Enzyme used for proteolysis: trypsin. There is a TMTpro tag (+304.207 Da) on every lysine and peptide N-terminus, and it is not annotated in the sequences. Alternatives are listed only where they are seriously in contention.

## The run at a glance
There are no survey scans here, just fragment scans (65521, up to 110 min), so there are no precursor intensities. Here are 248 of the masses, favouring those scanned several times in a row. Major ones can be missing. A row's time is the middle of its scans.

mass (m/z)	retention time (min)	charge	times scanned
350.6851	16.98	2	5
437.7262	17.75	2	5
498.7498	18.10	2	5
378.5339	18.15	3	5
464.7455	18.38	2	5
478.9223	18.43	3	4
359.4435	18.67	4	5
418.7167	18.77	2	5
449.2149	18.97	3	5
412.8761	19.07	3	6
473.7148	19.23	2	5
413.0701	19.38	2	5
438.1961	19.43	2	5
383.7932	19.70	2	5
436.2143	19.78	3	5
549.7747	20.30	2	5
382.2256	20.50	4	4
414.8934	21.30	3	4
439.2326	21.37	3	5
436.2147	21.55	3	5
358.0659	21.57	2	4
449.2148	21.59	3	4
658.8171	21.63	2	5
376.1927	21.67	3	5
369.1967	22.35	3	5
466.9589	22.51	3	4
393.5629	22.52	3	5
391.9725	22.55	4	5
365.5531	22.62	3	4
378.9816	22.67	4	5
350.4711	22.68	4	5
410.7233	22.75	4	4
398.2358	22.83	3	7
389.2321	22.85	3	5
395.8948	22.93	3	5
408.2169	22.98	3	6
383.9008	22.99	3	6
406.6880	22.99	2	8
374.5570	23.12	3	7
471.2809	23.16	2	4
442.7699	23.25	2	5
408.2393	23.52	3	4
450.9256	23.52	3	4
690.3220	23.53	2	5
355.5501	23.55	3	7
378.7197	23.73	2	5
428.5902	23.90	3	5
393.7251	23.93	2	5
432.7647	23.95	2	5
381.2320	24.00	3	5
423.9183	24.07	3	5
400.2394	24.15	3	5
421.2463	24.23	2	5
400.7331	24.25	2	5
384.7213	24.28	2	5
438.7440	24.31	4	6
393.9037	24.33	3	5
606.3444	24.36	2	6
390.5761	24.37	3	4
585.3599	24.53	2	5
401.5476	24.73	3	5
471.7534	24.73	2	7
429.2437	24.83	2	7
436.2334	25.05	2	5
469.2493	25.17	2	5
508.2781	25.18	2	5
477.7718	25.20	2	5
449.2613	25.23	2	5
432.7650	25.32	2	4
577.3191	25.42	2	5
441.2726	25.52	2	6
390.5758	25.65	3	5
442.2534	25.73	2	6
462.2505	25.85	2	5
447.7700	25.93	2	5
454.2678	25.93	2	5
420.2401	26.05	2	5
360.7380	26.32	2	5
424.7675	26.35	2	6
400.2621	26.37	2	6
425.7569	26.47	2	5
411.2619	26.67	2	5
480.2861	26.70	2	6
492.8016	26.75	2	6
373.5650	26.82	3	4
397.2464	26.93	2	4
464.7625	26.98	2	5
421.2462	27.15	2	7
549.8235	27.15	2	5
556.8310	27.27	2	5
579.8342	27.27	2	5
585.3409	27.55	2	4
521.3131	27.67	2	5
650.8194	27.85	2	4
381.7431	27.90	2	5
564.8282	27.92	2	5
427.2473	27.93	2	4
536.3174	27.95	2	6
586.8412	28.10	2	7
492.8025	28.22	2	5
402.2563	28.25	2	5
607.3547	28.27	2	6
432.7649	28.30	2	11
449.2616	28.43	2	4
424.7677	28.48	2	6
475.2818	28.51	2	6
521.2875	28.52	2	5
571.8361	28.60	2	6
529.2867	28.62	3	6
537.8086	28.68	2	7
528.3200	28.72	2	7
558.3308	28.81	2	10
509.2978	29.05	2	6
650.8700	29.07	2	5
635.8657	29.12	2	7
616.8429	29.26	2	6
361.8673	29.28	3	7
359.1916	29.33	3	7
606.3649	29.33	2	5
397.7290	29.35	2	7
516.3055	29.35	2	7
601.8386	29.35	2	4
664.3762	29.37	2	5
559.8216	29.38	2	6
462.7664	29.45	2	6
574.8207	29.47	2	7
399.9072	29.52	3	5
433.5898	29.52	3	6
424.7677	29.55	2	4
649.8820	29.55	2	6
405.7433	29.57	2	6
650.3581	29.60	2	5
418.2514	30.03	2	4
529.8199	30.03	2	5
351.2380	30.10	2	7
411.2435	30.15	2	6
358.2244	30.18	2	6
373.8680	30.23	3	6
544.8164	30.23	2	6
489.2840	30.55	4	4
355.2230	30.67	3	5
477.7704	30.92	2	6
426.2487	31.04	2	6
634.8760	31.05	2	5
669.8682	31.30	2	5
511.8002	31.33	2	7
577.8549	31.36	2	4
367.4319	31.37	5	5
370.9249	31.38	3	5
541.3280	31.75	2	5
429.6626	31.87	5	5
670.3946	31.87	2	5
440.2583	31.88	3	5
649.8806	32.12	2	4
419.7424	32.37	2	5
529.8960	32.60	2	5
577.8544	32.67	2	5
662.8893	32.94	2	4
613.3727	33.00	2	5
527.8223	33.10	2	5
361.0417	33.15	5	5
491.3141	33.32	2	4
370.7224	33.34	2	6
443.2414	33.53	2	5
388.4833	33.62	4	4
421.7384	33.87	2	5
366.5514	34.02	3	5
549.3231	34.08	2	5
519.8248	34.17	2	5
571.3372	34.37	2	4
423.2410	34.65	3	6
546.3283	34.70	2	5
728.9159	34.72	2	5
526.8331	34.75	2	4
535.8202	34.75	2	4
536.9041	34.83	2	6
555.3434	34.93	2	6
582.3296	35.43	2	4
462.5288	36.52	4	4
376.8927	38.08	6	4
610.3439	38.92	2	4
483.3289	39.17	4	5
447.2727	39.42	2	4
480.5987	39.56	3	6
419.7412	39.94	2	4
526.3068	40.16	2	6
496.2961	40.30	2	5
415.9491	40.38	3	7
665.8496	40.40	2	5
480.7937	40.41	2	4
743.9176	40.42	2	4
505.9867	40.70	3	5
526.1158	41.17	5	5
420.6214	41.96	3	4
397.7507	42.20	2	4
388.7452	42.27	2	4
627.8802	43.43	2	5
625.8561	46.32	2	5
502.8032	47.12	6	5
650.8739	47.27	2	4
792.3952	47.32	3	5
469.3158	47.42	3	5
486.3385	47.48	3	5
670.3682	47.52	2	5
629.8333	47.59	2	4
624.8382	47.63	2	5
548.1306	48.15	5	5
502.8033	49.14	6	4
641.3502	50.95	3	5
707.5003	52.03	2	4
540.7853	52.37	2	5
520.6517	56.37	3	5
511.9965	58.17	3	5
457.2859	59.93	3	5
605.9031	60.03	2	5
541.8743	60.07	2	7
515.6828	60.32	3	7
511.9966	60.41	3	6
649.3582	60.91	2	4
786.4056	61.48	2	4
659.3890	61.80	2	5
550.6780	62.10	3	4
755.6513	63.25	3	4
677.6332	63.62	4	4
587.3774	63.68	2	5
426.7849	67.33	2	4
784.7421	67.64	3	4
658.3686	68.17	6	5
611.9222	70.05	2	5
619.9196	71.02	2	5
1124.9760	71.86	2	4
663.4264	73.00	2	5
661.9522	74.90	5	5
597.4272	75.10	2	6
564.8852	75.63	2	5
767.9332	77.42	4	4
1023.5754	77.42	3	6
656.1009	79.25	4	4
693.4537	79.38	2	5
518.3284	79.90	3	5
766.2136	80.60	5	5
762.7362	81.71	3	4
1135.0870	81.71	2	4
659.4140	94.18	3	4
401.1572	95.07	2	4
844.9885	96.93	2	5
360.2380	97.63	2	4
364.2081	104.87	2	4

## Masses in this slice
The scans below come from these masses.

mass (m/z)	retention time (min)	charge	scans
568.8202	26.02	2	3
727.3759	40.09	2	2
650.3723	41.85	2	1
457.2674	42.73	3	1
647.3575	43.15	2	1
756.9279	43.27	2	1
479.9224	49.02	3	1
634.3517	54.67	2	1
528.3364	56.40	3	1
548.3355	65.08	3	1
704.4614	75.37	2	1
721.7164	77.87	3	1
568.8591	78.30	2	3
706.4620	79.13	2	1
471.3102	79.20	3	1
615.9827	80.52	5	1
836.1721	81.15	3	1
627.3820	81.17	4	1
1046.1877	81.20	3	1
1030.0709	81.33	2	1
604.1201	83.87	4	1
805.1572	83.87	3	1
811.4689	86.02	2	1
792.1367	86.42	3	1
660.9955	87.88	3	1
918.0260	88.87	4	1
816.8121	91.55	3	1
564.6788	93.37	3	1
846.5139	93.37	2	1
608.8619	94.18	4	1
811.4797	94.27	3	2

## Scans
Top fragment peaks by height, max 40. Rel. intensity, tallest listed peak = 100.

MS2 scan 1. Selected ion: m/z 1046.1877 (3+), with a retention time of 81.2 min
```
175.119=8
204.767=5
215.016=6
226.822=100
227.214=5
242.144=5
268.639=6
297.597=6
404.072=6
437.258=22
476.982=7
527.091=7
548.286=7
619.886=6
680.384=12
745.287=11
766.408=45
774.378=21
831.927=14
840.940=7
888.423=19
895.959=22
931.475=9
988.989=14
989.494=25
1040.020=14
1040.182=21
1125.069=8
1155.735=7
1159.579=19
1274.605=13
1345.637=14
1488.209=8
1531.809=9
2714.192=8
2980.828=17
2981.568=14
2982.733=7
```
Explained peaks:
175.119	y1 +R
548.286	y4 +IME
774.378	y6 +PE
888.423	y7 +N
1159.579	y10 +TAV
1274.605	y11 +D
1345.637	y12 +A
437.258	b5^2
680.384	b9^2
1531.809	b11 +GD
766.408	b11^2
831.927	b12^2 +M
895.959	b13^2 +Q
931.475	b14^2 +A
988.989	b15^2 +D
1040.182	parent-17^3
989.494	b15^2 isotope
Ranked matches:
* SLRPDLMIEGDMQADTAVNPEIMER picked at isotope +1 | high

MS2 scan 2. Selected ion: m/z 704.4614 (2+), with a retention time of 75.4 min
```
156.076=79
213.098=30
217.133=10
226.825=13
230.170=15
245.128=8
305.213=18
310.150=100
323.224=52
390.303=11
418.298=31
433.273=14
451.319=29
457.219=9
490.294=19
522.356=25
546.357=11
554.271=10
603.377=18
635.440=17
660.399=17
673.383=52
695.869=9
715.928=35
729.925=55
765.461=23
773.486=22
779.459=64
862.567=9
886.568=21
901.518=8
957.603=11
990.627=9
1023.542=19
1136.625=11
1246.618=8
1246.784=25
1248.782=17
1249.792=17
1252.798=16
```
Explained peaks:
451.319	y1 +K
522.356	y2 +A
635.440	y3 +L
862.567	y5 +NL
990.627	y6 +Q
418.298	b1 +I
546.357	b2 +Q
660.399	b3 +N
773.486	b4 +L
886.568	b5 +L
957.603	b6 +A
390.303	a1
305.213	whole tag
Ranked matches:
* IQNLLAK | high

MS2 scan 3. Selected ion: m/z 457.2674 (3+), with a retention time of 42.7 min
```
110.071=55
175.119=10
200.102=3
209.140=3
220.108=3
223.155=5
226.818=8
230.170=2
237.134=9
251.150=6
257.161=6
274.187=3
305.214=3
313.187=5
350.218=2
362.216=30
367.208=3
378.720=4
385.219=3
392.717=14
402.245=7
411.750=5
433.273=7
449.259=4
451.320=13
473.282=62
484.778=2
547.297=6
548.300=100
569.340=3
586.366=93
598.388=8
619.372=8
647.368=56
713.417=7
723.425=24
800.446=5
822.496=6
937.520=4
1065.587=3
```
Explained peaks:
175.119	y1 +R
274.187	y2 +V
402.245	y3 +Q
473.282	y4 +A
586.366	y5 +L
723.425	y6 +H
362.216	y6^2
822.496	y7 +V
411.750	y7^2
937.520	y8 +D
433.273	b2 +GA
548.300	b3 +D
647.368	b4 +V
392.717	b5^2 +H
449.259	b6^2 +L
484.778	b7^2 +A
257.161	y2-17
385.219	y3-17
569.340	y5-17
619.372	a4
200.102	int AQ
209.140	int VH-28
223.155	int HL-28
237.134	int VH
251.150	int HL
313.187	int LAQ
350.218	int VHL
110.071	imm(H)
305.214	whole tag
Ranked matches:
* GADVHLAQVR | very high

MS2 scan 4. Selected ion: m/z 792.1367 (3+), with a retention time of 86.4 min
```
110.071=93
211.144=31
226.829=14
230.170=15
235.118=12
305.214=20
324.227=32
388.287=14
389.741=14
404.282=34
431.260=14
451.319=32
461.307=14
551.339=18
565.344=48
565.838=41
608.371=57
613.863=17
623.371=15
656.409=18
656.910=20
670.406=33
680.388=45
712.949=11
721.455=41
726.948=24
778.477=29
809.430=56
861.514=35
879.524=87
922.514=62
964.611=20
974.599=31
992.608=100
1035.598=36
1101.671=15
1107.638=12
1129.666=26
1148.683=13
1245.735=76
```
Explained peaks:
451.319	y1 +K
680.388	y3 +DN
809.430	y4 +E
922.514	y5 +L
1035.598	y6 +L
1148.683	y7 +L
1245.735	y8 +P
623.371	y8^2
404.282	b1 +V
461.307	b2 +G
608.371	b3 +F
721.455	b4 +I
778.477	b5 +G
879.524	b6 +T
992.608	b7 +L
1129.666	b8 +H
613.863	b9^2 +P
670.406	b10^2 +L
726.948	b11^2 +L
565.838	y7-18^2
861.514	b6-18
974.599	b7-18
964.611	a7
1101.671	a8
211.144	int PL
235.118	int HP
324.227	int PLL
110.071	imm(H)
305.214	whole tag
Ranked matches:
* VGFIGTLHPLLLEDNK | very high

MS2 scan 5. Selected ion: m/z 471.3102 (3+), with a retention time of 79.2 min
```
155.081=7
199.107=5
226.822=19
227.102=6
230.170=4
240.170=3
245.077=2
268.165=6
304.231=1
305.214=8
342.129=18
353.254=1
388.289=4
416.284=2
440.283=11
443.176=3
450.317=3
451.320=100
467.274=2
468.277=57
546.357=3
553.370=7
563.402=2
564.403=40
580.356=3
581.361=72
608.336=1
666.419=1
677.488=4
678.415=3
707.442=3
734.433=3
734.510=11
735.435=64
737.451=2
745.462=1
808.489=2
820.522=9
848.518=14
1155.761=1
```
Explained peaks:
451.320	y1 +K
564.403	y2 +I
677.488	y3 +L
734.510	y4 +G
416.284	y5^2 +P
468.277	b1 +Y
581.361	b2 +L
678.415	b3 +P
735.435	b4 +G
848.518	b5 +L
440.283	a1
553.370	a2
707.442	a4
820.522	a5
155.081	int PG
268.165	int LPG
305.214	whole tag
Ranked matches:
* YLPGLIK | very high

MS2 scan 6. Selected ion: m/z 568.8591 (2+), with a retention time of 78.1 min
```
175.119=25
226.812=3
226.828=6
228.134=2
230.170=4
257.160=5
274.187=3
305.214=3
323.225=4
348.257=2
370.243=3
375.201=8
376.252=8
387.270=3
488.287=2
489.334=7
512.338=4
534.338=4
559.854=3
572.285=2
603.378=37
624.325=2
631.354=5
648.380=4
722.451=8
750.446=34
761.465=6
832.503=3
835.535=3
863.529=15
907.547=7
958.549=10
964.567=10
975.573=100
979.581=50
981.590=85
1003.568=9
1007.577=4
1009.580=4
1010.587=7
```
Explained peaks:
175.119	y1 +R
274.187	y2 +V
387.270	y3 +L
534.338	y4 +F
648.380	y5 +N
761.465	y6 +L
376.252	b1 +A
489.334	b2 +L
603.378	b3 +N
750.446	b4 +F
863.529	b5 +L
257.160	y2-17
370.243	y3-17
631.354	y5-17
348.257	a1
722.451	a4
835.535	a5
559.854	parent-18^2
375.201	int LNF
488.287	int LNFL
305.214	whole tag
Ranked matches:
* ALNFLVR | very high

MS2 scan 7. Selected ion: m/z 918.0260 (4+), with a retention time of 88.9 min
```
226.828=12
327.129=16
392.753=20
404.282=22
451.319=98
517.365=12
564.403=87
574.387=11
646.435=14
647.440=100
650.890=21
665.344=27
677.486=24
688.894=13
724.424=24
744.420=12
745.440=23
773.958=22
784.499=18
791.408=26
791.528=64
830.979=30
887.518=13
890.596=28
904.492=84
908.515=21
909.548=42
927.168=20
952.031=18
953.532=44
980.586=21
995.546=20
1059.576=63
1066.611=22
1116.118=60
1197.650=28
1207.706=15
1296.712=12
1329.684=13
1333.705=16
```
Explained peaks:
451.319	y1 +K
564.403	y2 +L
677.486	y3 +L
791.528	y4 +N
890.596	y5 +V
404.282	b1 +V
517.365	b2 +I
574.387	b3 +G
953.532	b6 +YTD
1066.611	b7 +L
688.894	b10^2 +PGR
745.440	b11^2 +L
908.515	b14^2 +PTQ
952.031	b15^2 +S
995.546	b16^2 +S
1059.576	b17^2 +Q
1116.118	b18^2 +L
1197.650	b19^2 +Y
1333.705	b22^2 +GTN
Ranked matches:
* VIGYTDLPGRLPTQSSQLYGTNLVNLLK | very high
Likely co-fragmented peptide: DLEEIPDNVIADLDIHPVK (3+, m/z 918.51): y3 647.440, y4 784.499, b4 791.408, b5 904.492, b9 1329.684

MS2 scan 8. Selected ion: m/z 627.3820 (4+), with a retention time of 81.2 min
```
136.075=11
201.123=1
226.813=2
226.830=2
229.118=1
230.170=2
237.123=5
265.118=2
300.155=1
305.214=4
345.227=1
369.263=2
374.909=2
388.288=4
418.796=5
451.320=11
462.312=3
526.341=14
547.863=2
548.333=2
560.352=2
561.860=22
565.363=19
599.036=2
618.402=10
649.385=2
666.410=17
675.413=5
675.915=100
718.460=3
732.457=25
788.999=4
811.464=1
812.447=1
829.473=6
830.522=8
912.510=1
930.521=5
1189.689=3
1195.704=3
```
Explained peaks:
451.320	y1 +K
565.363	y2 +N
666.410	y3 +T
829.473	y4 +Y
930.521	y5 +T
369.263	b1^2 +K
418.796	b2^2 +V
462.312	b3^2 +S
526.341	b4^2 +Q
561.860	b5^2 +A
618.402	b6^2 +L
675.915	b7^2 +D
732.457	b8^2 +I
788.999	b9^2 +L
548.333	y2-17
649.385	y3-17
811.464	y4-18
812.447	y4-17
912.510	y5-18
830.522	b10-18^2
201.123	int LD-28
229.118	int LD
237.123	int TY-28
265.118	int TY
300.155	int ALD
136.075	imm(Y)
305.214	whole tag
Ranked matches:
* KVSQALDILTYTNK | very high

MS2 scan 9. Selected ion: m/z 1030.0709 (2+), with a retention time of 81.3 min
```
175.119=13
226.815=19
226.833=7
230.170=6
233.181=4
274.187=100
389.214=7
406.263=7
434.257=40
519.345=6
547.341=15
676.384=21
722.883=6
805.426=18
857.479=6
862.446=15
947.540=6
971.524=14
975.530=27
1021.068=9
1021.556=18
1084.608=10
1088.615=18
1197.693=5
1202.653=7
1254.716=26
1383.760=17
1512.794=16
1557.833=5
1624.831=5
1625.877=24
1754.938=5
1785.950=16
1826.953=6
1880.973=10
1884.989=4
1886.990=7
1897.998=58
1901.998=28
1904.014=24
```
Explained peaks:
175.119	y1 +R
274.187	y2 +V
389.214	y3 +D
857.479	y7
971.524	y8 +N
1084.608	y9 +I
1197.693	y10 +L
1254.716	y11 +G
1383.760	y12 +E
1512.794	y13 +E
1625.877	y14 +I
434.257	b1 +E
547.341	b2 +I
676.384	b3 +E
805.426	b4 +E
862.446	b5 +G
975.530	b6 +L
1088.615	b7 +I
1202.653	b8 +N
1557.833	b11 +NQI
1785.950	b13 +LD
406.263	a1
519.345	a2
947.540	a6
1021.068	parent-18^2
1021.556	parent-17^2
Ranked matches:
* EIEEGLINNQILDVR | very high

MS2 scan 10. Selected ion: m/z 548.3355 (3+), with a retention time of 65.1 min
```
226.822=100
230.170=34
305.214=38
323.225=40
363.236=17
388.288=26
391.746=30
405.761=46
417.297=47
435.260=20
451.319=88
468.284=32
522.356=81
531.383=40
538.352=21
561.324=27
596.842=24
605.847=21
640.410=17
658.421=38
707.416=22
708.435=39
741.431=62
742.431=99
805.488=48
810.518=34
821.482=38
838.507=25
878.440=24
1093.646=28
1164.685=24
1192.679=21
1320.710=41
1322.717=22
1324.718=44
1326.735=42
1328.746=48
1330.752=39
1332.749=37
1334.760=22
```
Explained peaks:
451.319	y1 +K
522.356	y2 +A
708.435	y3 +W
805.488	y4 +P
838.507	b4
468.284	b5^2 +P
561.324	b6^2 +W
1192.679	b7 +A
596.842	b7^2
658.421	b3-17
821.482	b4-17
810.518	a4
1164.685	a7
305.214	whole tag
Ranked matches:
* RLTYPWAK | very high

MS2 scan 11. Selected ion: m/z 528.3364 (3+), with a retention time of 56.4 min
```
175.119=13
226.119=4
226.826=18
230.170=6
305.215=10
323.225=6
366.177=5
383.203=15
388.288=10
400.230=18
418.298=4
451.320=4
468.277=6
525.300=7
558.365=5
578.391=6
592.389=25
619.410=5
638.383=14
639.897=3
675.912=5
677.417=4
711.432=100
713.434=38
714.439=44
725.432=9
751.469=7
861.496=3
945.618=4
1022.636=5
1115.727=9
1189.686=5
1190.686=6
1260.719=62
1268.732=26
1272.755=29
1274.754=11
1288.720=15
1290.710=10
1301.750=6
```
Explained peaks:
175.119	y1 +R
400.230	y3 +PQ
945.618	y5 +LK
1115.727	y7 +GL
558.365	y7^2
468.277	b1 +Y
525.300	b2 +G
638.383	b3 +L
751.469	b4 +L
592.389	b5^2 +K
383.203	y3-17
305.215	whole tag
Ranked matches:
* YGLLKPQR | very high

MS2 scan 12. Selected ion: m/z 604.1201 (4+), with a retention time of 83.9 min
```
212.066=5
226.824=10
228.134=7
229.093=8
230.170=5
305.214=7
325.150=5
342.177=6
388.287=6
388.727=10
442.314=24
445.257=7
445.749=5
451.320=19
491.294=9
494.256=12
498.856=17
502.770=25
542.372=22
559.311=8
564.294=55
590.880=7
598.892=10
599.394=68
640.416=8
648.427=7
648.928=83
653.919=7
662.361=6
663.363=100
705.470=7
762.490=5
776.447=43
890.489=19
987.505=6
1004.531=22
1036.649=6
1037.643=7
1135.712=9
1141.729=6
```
Explained peaks:
451.320	y1 +K
442.314	y2^2 +K
498.856	y3^2 +I
542.372	y4^2 +S
599.394	y5^2 +N
648.928	y6^2 +V
705.470	y7^2 +I
762.490	y8^2 +N
564.294	b3 +SGD
663.363	b4 +V
776.447	b5 +L
890.489	b6 +N
1004.531	b7 +N
590.880	y5-17^2
640.416	y6-17^2
987.505	b7-17
228.134	int LN
229.093	int NN
342.177	int LNN
305.214	whole tag
Ranked matches:
* SGDVLNNIVNSIKK | very high

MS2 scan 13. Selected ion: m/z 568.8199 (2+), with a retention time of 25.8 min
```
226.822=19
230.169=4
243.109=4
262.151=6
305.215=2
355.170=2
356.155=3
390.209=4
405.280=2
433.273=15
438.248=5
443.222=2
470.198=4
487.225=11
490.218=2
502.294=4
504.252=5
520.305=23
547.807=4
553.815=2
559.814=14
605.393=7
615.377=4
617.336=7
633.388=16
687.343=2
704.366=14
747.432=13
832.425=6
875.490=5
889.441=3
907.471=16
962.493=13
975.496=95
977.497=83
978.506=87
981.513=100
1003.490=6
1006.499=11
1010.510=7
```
Explained peaks:
262.151	y2 +SR
390.209	y3 +Q
504.252	y4 +N
617.336	y5 +L
704.366	y6 +S
433.273	b1 +Q
520.305	b2 +S
633.388	b3 +L
747.432	b4 +N
875.490	b5 +Q
487.225	y4-17
687.343	y6-17
502.294	b2-18
615.377	b3-18
405.280	a1
605.393	a3
559.814	parent-18^2
443.222	int SLNQ
305.215	whole tag
Ranked matches:
* QSLNQSR | very high

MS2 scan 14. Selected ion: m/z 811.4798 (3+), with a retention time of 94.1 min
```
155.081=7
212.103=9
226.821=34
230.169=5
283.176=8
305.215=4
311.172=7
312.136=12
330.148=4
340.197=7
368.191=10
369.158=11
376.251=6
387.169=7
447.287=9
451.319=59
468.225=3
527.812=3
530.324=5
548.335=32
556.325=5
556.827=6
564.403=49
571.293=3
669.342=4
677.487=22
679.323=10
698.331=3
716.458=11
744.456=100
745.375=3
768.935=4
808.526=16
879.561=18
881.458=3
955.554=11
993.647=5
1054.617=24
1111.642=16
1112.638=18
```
Explained peaks:
451.319	y1 +K
564.403	y2 +L
677.487	y3 +L
808.526	y4 +M
879.561	y5 +A
376.251	b1 +A
447.287	b2 +A
548.335	b3 +T
744.456	b5 +PV
955.554	b8 +PGG
1054.617	b9 +V
1111.642	b10 +G
530.324	b3-18
716.458	a5
155.081	int PG
212.103	int PGG
311.172	int VPGG
312.136	int PMT-18
330.148	int PMT
368.191	int PGGVG
387.169	int GPMT
305.215	whole tag
1112.638	b10 isotope
Ranked matches:
* AATPVPGGVGPMTIAMLLK | very high

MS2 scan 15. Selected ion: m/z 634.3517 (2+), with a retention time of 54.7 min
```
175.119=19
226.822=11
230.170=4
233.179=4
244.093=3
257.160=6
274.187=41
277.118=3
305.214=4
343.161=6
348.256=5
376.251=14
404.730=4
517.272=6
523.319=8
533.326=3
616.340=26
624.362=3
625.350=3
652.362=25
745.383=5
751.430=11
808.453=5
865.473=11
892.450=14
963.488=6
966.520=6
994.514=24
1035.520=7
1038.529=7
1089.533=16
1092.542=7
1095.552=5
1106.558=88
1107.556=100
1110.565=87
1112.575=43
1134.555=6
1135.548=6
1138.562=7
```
Explained peaks:
175.119	y1 +R
274.187	y2 +V
517.272	y5 +GGE
616.340	y6 +V
745.383	y7 +E
892.450	y8 +F
376.251	b1 +A
523.319	b2 +F
652.362	b3 +E
751.430	b4 +V
808.453	b5 +G
865.473	b6 +G
994.514	b7 +E
257.160	y2-17
348.256	a1
624.362	a3
966.520	a7
625.350	parent-18^2
244.093	int GGE
343.161	int EVGG
305.214	whole tag
Ranked matches:
* AFEVGGEVR | very high

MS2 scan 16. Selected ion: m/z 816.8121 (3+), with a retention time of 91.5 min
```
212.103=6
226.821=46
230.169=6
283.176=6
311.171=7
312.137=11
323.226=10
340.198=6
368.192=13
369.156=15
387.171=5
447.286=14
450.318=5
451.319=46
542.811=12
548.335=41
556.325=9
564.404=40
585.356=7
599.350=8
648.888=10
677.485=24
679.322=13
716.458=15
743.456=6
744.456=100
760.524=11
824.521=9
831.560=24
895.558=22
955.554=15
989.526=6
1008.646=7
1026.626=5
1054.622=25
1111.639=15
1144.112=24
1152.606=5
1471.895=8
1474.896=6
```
Relative to scan 14, this peptide measures about 16.00 Da heavier. Recurring here: that scan's b3, b5, b8, b9, b10, y1, y2 and y3. Shifted by that mass: that scan's y4 to 824.521, y5 to 895.558.
Explained peaks:
451.319	y1 +K
564.404	y2 +L
677.485	y3 +L
824.521	y4 +M(+15.99)
895.558	y5 +A
1008.646	y6 +I
447.286	b2 +AA
548.335	b3 +T
744.456	b5 +PV
955.554	b8 +PGG
1054.622	b9 +V
1111.639	b10 +G
760.524	y4-64
831.560	y5-64
716.458	a5
1026.626	a9
212.103	int PGG
311.171	int VPGG
368.192	int PGGVG
387.171	int GPMT
Ranked matches:
* AATPVPGGVGPMTIAM(+15.99)LLK | very high

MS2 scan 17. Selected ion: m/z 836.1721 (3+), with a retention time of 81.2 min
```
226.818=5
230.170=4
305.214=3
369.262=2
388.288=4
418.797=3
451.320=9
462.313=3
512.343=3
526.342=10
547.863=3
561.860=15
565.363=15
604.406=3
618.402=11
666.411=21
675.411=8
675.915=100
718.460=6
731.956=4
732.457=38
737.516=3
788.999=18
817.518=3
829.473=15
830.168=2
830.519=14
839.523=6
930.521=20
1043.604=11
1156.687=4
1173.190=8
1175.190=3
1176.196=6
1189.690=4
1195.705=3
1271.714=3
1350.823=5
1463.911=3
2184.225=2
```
Same neutral mass as scan 8, in a different charge state and at about the same time. Shared peaks include that scan's b7^2, b8^2, b9^2, y1, y2, y3, y4 and y5.
Explained peaks:
451.320	y1 +K
565.363	y2 +N
666.411	y3 +T
829.473	y4 +Y
930.521	y5 +T
1043.604	y6 +L
1156.687	y7 +I
1271.714	y8 +D
737.516	b1 +K
369.262	b1^2
418.797	b2^2 +V
462.313	b3^2 +S
526.342	b4^2 +Q
561.860	b5^2 +A
618.402	b6^2 +L
1350.823	b7 +D
675.915	b7^2
1463.911	b8 +I
732.457	b8^2
788.999	b9^2 +L
839.523	b10^2 +T
830.519	b10-18^2
830.168	parent-18^3
305.214	whole tag
Ranked matches:
* KVSQALDILTYTNK | very high

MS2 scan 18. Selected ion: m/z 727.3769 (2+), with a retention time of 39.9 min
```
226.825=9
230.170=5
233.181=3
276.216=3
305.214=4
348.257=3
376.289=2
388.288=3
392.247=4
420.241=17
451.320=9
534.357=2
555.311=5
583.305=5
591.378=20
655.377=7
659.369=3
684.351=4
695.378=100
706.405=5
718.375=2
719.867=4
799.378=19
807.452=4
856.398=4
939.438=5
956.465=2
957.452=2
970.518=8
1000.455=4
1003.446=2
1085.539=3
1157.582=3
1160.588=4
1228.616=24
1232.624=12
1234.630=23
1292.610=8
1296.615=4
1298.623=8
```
Explained peaks:
451.320	y1 +K
655.377	y3 +GM(+15.99)
420.241	b1 +D
583.305	b2 +Y
684.351	b3 +T
799.378	b4 +D
856.398	b5 +G
534.357	y2-64
591.378	y3-64
706.405	y4-64
807.452	y5-64
970.518	y6-64
939.438	b6-64
392.247	a1
555.311	a2
695.378	parent-64^2
718.375	parent-18^2
305.214	whole tag
Ranked matches:
* DYTDGM(+15.99)K | very high

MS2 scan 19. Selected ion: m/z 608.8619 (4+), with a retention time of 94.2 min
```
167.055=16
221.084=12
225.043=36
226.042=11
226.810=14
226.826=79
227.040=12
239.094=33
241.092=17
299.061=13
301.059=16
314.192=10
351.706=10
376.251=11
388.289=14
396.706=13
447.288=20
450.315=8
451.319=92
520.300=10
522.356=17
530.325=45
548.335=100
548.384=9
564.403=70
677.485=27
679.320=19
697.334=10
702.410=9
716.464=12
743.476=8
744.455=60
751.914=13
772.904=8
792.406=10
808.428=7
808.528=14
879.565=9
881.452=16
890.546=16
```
The same neutral mass as scan 14, at another charge and at about the same time. Shared peaks include scan 14's b2, b3, b5, y1, y2, y3, y4 and y5.
Explained peaks:
451.319	y1 +K
564.403	y2 +L
677.485	y3 +L
808.528	y4 +M
879.565	y5 +A
376.251	b1 +A
447.288	b2 +A
548.335	b3 +T
744.455	b5 +PV
530.325	b3-18
716.464	a5
Ranked matches:
* AATPVPGGVGPMTIAMLLK | very high

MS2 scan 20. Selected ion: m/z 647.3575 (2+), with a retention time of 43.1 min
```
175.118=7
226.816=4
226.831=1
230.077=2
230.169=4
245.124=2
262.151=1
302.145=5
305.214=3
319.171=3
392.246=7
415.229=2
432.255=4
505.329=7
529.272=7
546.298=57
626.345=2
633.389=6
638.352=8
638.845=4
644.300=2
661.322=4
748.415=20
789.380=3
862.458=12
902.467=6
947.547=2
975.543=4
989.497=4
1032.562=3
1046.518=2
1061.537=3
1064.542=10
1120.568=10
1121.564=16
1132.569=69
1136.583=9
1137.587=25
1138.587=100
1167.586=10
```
Explained peaks:
175.118	y1 +R
262.151	y2 +S
319.171	y3 +G
432.255	y4 +L
546.298	y5 +N
661.322	y6 +D
789.380	y7 +Q
902.467	y8 +L
392.246	b1 +S
505.329	b2 +L
633.389	b3 +Q
748.415	b4 +D
862.458	b5 +N
975.543	b6 +L
1032.562	b7 +G
245.124	y2-17
302.145	y3-17
415.229	y4-17
529.272	y5-17
644.300	y6-17
947.547	a6
638.352	parent-18^2
638.845	parent-17^2
305.214	whole tag
Ranked matches:
* SLQDNLGSR | very high

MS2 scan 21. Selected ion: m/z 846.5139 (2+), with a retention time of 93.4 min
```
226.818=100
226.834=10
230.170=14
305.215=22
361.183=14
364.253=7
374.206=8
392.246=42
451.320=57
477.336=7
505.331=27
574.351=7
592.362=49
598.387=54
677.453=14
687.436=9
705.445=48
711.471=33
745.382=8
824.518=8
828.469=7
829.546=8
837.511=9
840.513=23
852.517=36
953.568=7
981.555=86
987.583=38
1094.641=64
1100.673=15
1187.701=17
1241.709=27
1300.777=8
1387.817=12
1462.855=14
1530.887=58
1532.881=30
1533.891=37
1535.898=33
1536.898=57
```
Explained peaks:
451.320	y1 +K
598.387	y2 +F
711.471	y3 +L
840.513	y4 +E
987.583	y5 +F
1100.673	y6 +L
1187.701	y7 +S
1300.777	y8 +L
392.246	b1 +S
505.331	b2 +L
592.362	b3 +S
705.445	b4 +L
852.517	b5 +F
981.555	b6 +E
1094.641	b7 +L
1241.709	b8 +F
574.351	b3-18
687.436	b4-18
364.253	a1
477.336	a2
677.453	a4
824.518	a5
953.568	a6
837.511	parent-18^2
305.215	whole tag
Ranked matches:
* SLSLFELFK | very high

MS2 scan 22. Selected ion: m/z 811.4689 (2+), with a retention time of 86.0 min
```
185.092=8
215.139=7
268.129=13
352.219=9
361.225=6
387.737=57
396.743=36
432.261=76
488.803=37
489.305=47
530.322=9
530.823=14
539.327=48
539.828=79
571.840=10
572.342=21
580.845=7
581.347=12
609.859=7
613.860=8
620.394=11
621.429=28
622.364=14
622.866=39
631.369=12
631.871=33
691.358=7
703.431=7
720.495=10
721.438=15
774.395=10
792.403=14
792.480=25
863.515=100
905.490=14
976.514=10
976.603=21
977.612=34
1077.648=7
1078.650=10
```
Explained peaks: nothing assigned
Ranked matches: no confident match

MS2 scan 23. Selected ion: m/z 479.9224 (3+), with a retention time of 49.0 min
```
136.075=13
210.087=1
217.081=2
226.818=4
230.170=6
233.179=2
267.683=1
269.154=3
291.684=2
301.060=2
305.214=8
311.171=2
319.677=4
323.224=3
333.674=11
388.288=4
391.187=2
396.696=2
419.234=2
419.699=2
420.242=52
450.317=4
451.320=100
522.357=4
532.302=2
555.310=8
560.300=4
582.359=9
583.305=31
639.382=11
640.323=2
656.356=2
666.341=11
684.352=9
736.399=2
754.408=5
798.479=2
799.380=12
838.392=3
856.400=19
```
Against scan 18, the neutral mass is about 15.99 Da lighter. The peaks in common include that scan's b1, b2, b3, b4, b5 and y1. Shifted by that mass: scan 18's y3 to 639.382.
Explained peaks:
451.320	y1 +K
582.359	y2 +M
291.684	y2^2
639.382	y3 +G
754.408	y4 +D
420.242	b1 +D
583.305	b2 +Y
684.352	b3 +T
799.380	b4 +D
856.400	b5 +G
736.399	y4-18
666.341	b3-18
838.392	b5-18
555.310	a2
656.356	a3
217.081	int TD
136.075	imm(Y)
305.214	whole tag
Ranked matches:
* DYTDGMK | very high

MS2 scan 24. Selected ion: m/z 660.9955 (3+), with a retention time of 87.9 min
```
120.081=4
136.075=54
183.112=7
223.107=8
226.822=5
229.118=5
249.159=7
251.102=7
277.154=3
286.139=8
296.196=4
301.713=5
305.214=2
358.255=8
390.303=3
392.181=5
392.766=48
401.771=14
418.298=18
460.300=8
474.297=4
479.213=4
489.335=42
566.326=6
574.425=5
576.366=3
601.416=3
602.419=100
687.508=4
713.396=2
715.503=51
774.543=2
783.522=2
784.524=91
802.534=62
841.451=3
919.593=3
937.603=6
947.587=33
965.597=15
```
Explained peaks:
566.326	b2 +NF
713.396	b3 +F
841.451	b4 +Q
120.081	imm(F)
305.214	whole tag
Ranked matches:
* NFFQMMNQTVNFR | high

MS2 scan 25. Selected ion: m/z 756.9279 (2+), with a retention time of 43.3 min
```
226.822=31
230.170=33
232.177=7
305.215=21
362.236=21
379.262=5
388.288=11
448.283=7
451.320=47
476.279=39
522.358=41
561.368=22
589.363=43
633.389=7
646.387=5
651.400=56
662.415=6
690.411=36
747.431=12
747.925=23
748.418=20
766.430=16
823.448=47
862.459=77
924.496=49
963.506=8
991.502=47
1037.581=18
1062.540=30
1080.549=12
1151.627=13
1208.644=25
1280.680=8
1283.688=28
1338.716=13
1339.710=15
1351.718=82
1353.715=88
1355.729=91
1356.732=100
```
Explained peaks:
451.320	y1 +K
522.358	y2 +A
651.400	y3 +E
766.430	y4 +D
823.448	y5 +G
924.496	y6 +T
1037.581	y7 +L
1151.627	y8 +N
362.236	b1 +G
476.279	b2 +N
589.363	b3 +L
690.411	b4 +T
747.431	b5 +G
862.459	b6 +D
991.502	b7 +E
1062.540	b8 +A
633.389	y3-18
448.283	a2
561.368	a3
662.415	a4
963.506	a7
747.925	parent-18^2
748.418	parent-17^2
305.215	whole tag
Ranked matches:
* GNLTGDEAK | very high

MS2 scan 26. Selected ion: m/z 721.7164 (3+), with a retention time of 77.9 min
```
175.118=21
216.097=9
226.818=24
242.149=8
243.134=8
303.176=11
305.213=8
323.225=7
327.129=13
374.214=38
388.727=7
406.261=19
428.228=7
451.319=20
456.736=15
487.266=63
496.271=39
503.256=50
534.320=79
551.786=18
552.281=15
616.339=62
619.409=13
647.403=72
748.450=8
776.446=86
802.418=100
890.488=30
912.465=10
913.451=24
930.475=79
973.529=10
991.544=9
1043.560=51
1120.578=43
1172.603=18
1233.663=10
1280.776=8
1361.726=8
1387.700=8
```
Explained peaks:
175.118	y1 +R
303.176	y2 +Q
374.214	y3 +A
503.256	y4 +E
616.339	y5 +L
802.418	y6 +W
930.475	y7 +Q
1043.560	y8 +I
1172.603	y9 +E
1387.700	y11 +NT
406.261	b1 +T
534.320	b2 +Q
647.403	b3 +L
776.446	b4 +E
890.488	b5 +N
991.544	b6 +T
1120.578	b7 +E
1233.663	b8 +I
1361.726	b9 +Q
912.465	y7-18
913.451	y7-17
456.736	y7-18^2
973.529	b6-18
619.409	a3
748.450	a4
216.097	int NT
242.149	int QL
243.134	int LE
428.228	int IQW
305.213	whole tag
Ranked matches:
* TQLENTEIQWLEAQR | very high

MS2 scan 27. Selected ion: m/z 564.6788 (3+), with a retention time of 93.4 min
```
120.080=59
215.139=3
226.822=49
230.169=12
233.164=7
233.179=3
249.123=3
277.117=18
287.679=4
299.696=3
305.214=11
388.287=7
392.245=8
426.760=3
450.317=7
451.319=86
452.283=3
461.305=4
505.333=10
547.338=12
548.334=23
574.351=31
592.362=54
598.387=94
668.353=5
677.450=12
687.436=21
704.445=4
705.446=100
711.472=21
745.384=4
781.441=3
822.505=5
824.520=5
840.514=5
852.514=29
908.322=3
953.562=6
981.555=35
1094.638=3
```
The same neutral mass as scan 21, in a different charge state and at about the same time. Recurring here: scan 21's b4, b5, b6, b7, y1, y2, y3 and y4.
Explained peaks:
451.319	y1 +K
598.387	y2 +F
299.696	y2^2
711.472	y3 +L
840.514	y4 +E
392.245	b1 +S
505.333	b2 +L
592.362	b3 +S
705.446	b4 +L
852.514	b5 +F
981.555	b6 +E
1094.638	b7 +L
822.505	y4-18
574.351	b3-18
687.436	b4-18
677.450	a4
824.520	a5
953.562	a6
249.123	int FE-28
277.117	int FE
120.080	imm(F)
305.214	whole tag
Ranked matches:
* SLSLFELFK | very high

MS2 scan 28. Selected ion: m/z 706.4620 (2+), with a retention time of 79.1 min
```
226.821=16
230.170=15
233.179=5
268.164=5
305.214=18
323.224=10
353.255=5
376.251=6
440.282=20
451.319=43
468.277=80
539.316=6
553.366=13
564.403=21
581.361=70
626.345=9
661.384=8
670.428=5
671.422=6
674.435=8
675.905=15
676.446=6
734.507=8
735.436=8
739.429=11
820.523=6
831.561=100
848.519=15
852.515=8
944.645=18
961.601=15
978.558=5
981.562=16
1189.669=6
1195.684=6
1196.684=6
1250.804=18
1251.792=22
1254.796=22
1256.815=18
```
Same neutral mass as scan 5, at another charge and at about the same time. Recurring here: scan 5's b1, b2, b4, b5, y1, y2 and y4.
Explained peaks:
451.319	y1 +K
564.403	y2 +I
734.507	y4 +GL
831.561	y5 +P
944.645	y6 +L
468.277	b1 +Y
581.361	b2 +L
735.436	b4 +PG
848.519	b5 +L
961.601	b6 +I
440.282	a1
553.366	a2
820.523	a5
268.164	int LPG
305.214	whole tag
Ranked matches:
* YLPGLIK | very high

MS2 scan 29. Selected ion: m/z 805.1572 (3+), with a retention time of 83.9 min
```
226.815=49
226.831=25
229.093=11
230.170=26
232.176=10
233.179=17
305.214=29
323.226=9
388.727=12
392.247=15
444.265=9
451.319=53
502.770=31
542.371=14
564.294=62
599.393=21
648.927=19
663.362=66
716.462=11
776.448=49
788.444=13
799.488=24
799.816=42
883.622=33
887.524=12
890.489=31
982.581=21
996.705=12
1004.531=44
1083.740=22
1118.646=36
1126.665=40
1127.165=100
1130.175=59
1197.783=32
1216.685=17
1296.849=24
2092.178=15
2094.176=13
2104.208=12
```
Same neutral mass as scan 12, in a different charge state and at about the same time. Recurring here: that scan's b4, b5, b6, b7, y1, y4^2, y5^2 and y6^2.
Explained peaks:
451.319	y1 +K
883.622	y2 +K
996.705	y3 +I
1083.740	y4 +S
542.371	y4^2
1197.783	y5 +N
599.393	y5^2
1296.849	y6 +V
648.927	y6^2
392.247	b1 +S
564.294	b3 +GD
663.362	b4 +V
776.448	b5 +L
890.489	b6 +N
1004.531	b7 +N
1216.685	b9 +IV
799.488	parent-17^3
229.093	int NN
305.214	whole tag
799.816	parent-17^3 isotope
Ranked matches:
* SGDVLNNIVNSIKK | very high

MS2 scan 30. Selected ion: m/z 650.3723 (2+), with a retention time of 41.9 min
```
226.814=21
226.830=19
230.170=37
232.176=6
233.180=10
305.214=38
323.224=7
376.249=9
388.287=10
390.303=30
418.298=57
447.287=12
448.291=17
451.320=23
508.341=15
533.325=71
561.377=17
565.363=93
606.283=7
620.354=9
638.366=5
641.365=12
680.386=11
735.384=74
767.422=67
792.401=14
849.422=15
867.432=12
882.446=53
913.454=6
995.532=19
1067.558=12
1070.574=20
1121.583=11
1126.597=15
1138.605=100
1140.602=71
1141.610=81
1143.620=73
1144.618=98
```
Explained peaks:
451.320	y1 +K
508.341	y2 +G
565.363	y3 +G
680.386	y4 +D
767.422	y5 +S
882.446	y6 +D
418.298	b1 +I
533.325	b2 +D
620.354	b3 +S
735.384	b4 +D
792.401	b5 +G
849.422	b6 +G
390.303	a1
641.365	parent-18^2
305.214	whole tag
Ranked matches:
* IDSDGGK | very high

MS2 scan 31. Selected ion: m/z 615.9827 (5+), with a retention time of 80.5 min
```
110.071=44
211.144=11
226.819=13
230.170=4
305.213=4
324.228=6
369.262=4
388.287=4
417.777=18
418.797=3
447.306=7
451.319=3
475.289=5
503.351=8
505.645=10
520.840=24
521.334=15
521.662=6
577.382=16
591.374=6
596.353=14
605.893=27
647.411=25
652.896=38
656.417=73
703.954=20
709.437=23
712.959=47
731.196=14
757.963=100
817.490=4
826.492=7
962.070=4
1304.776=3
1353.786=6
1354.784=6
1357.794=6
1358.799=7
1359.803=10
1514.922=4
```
Explained peaks:
417.777	y4^2
475.289	y5^2 +D
596.353	y7^2 +LE
1304.776	y8 +L
652.896	y8^2
709.437	y9^2 +L
1514.922	y10 +P
757.963	y10^2
505.645	y10^3
826.492	y11^2 +H
962.070	y14^2 +GTL
369.262	b1^2 +K
418.797	b2^2 +V
447.306	b3^2 +G
520.840	b4^2 +F
577.382	b5^2 +I
605.893	b6^2 +G
656.417	b7^2 +T
712.959	b8^2 +L
591.374	b11^3 +HPL
817.490	y11-18^2
647.411	b7-18^2
703.954	b8-18^2
211.144	int PL
324.228	int PLL
110.071	imm(H)
305.213	whole tag
Ranked matches:
* KVGFIGTLHPLLLEDNKIR | very high

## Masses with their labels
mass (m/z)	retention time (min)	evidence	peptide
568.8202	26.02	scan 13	QSLNQSR
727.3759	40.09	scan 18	DYTDGM(+15.99)K
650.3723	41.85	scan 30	IDSDGGK
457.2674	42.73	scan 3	GADVHLAQVR
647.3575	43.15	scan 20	SLQDNLGSR
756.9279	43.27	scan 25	GNLTGDEAK
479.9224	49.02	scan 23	DYTDGMK
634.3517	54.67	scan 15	AFEVGGEVR
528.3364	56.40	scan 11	YGLLKPQR
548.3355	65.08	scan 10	RLTYPWAK
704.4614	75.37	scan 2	IQNLLAK
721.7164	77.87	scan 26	TQLENTEIQWLEAQR
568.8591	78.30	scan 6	ALNFLVR
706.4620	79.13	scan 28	YLPGLIK
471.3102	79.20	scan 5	YLPGLIK
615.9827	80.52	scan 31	KVGFIGTLHPLLLEDNKIR
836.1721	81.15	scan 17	KVSQALDILTYTNK
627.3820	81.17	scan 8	KVSQALDILTYTNK
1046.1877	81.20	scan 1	SLRPDLMIEGDMQADTAVNPEIMER picked at isotope +1
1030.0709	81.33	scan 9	EIEEGLINNQILDVR
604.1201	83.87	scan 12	SGDVLNNIVNSIKK
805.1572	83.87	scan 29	SGDVLNNIVNSIKK
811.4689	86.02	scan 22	unknown
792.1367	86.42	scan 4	VGFIGTLHPLLLEDNK
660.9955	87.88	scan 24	NFFQMMNQTVNFR
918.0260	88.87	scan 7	VIGYTDLPGRLPTQSSQLYGTNLVNLLK
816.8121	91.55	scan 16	AATPVPGGVGPMTIAM(+15.99)LLK
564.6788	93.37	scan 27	SLSLFELFK
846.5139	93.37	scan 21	SLSLFELFK
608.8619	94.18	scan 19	AATPVPGGVGPMTIAMLLK
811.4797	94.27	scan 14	AATPVPGGVGPMTIAMLLK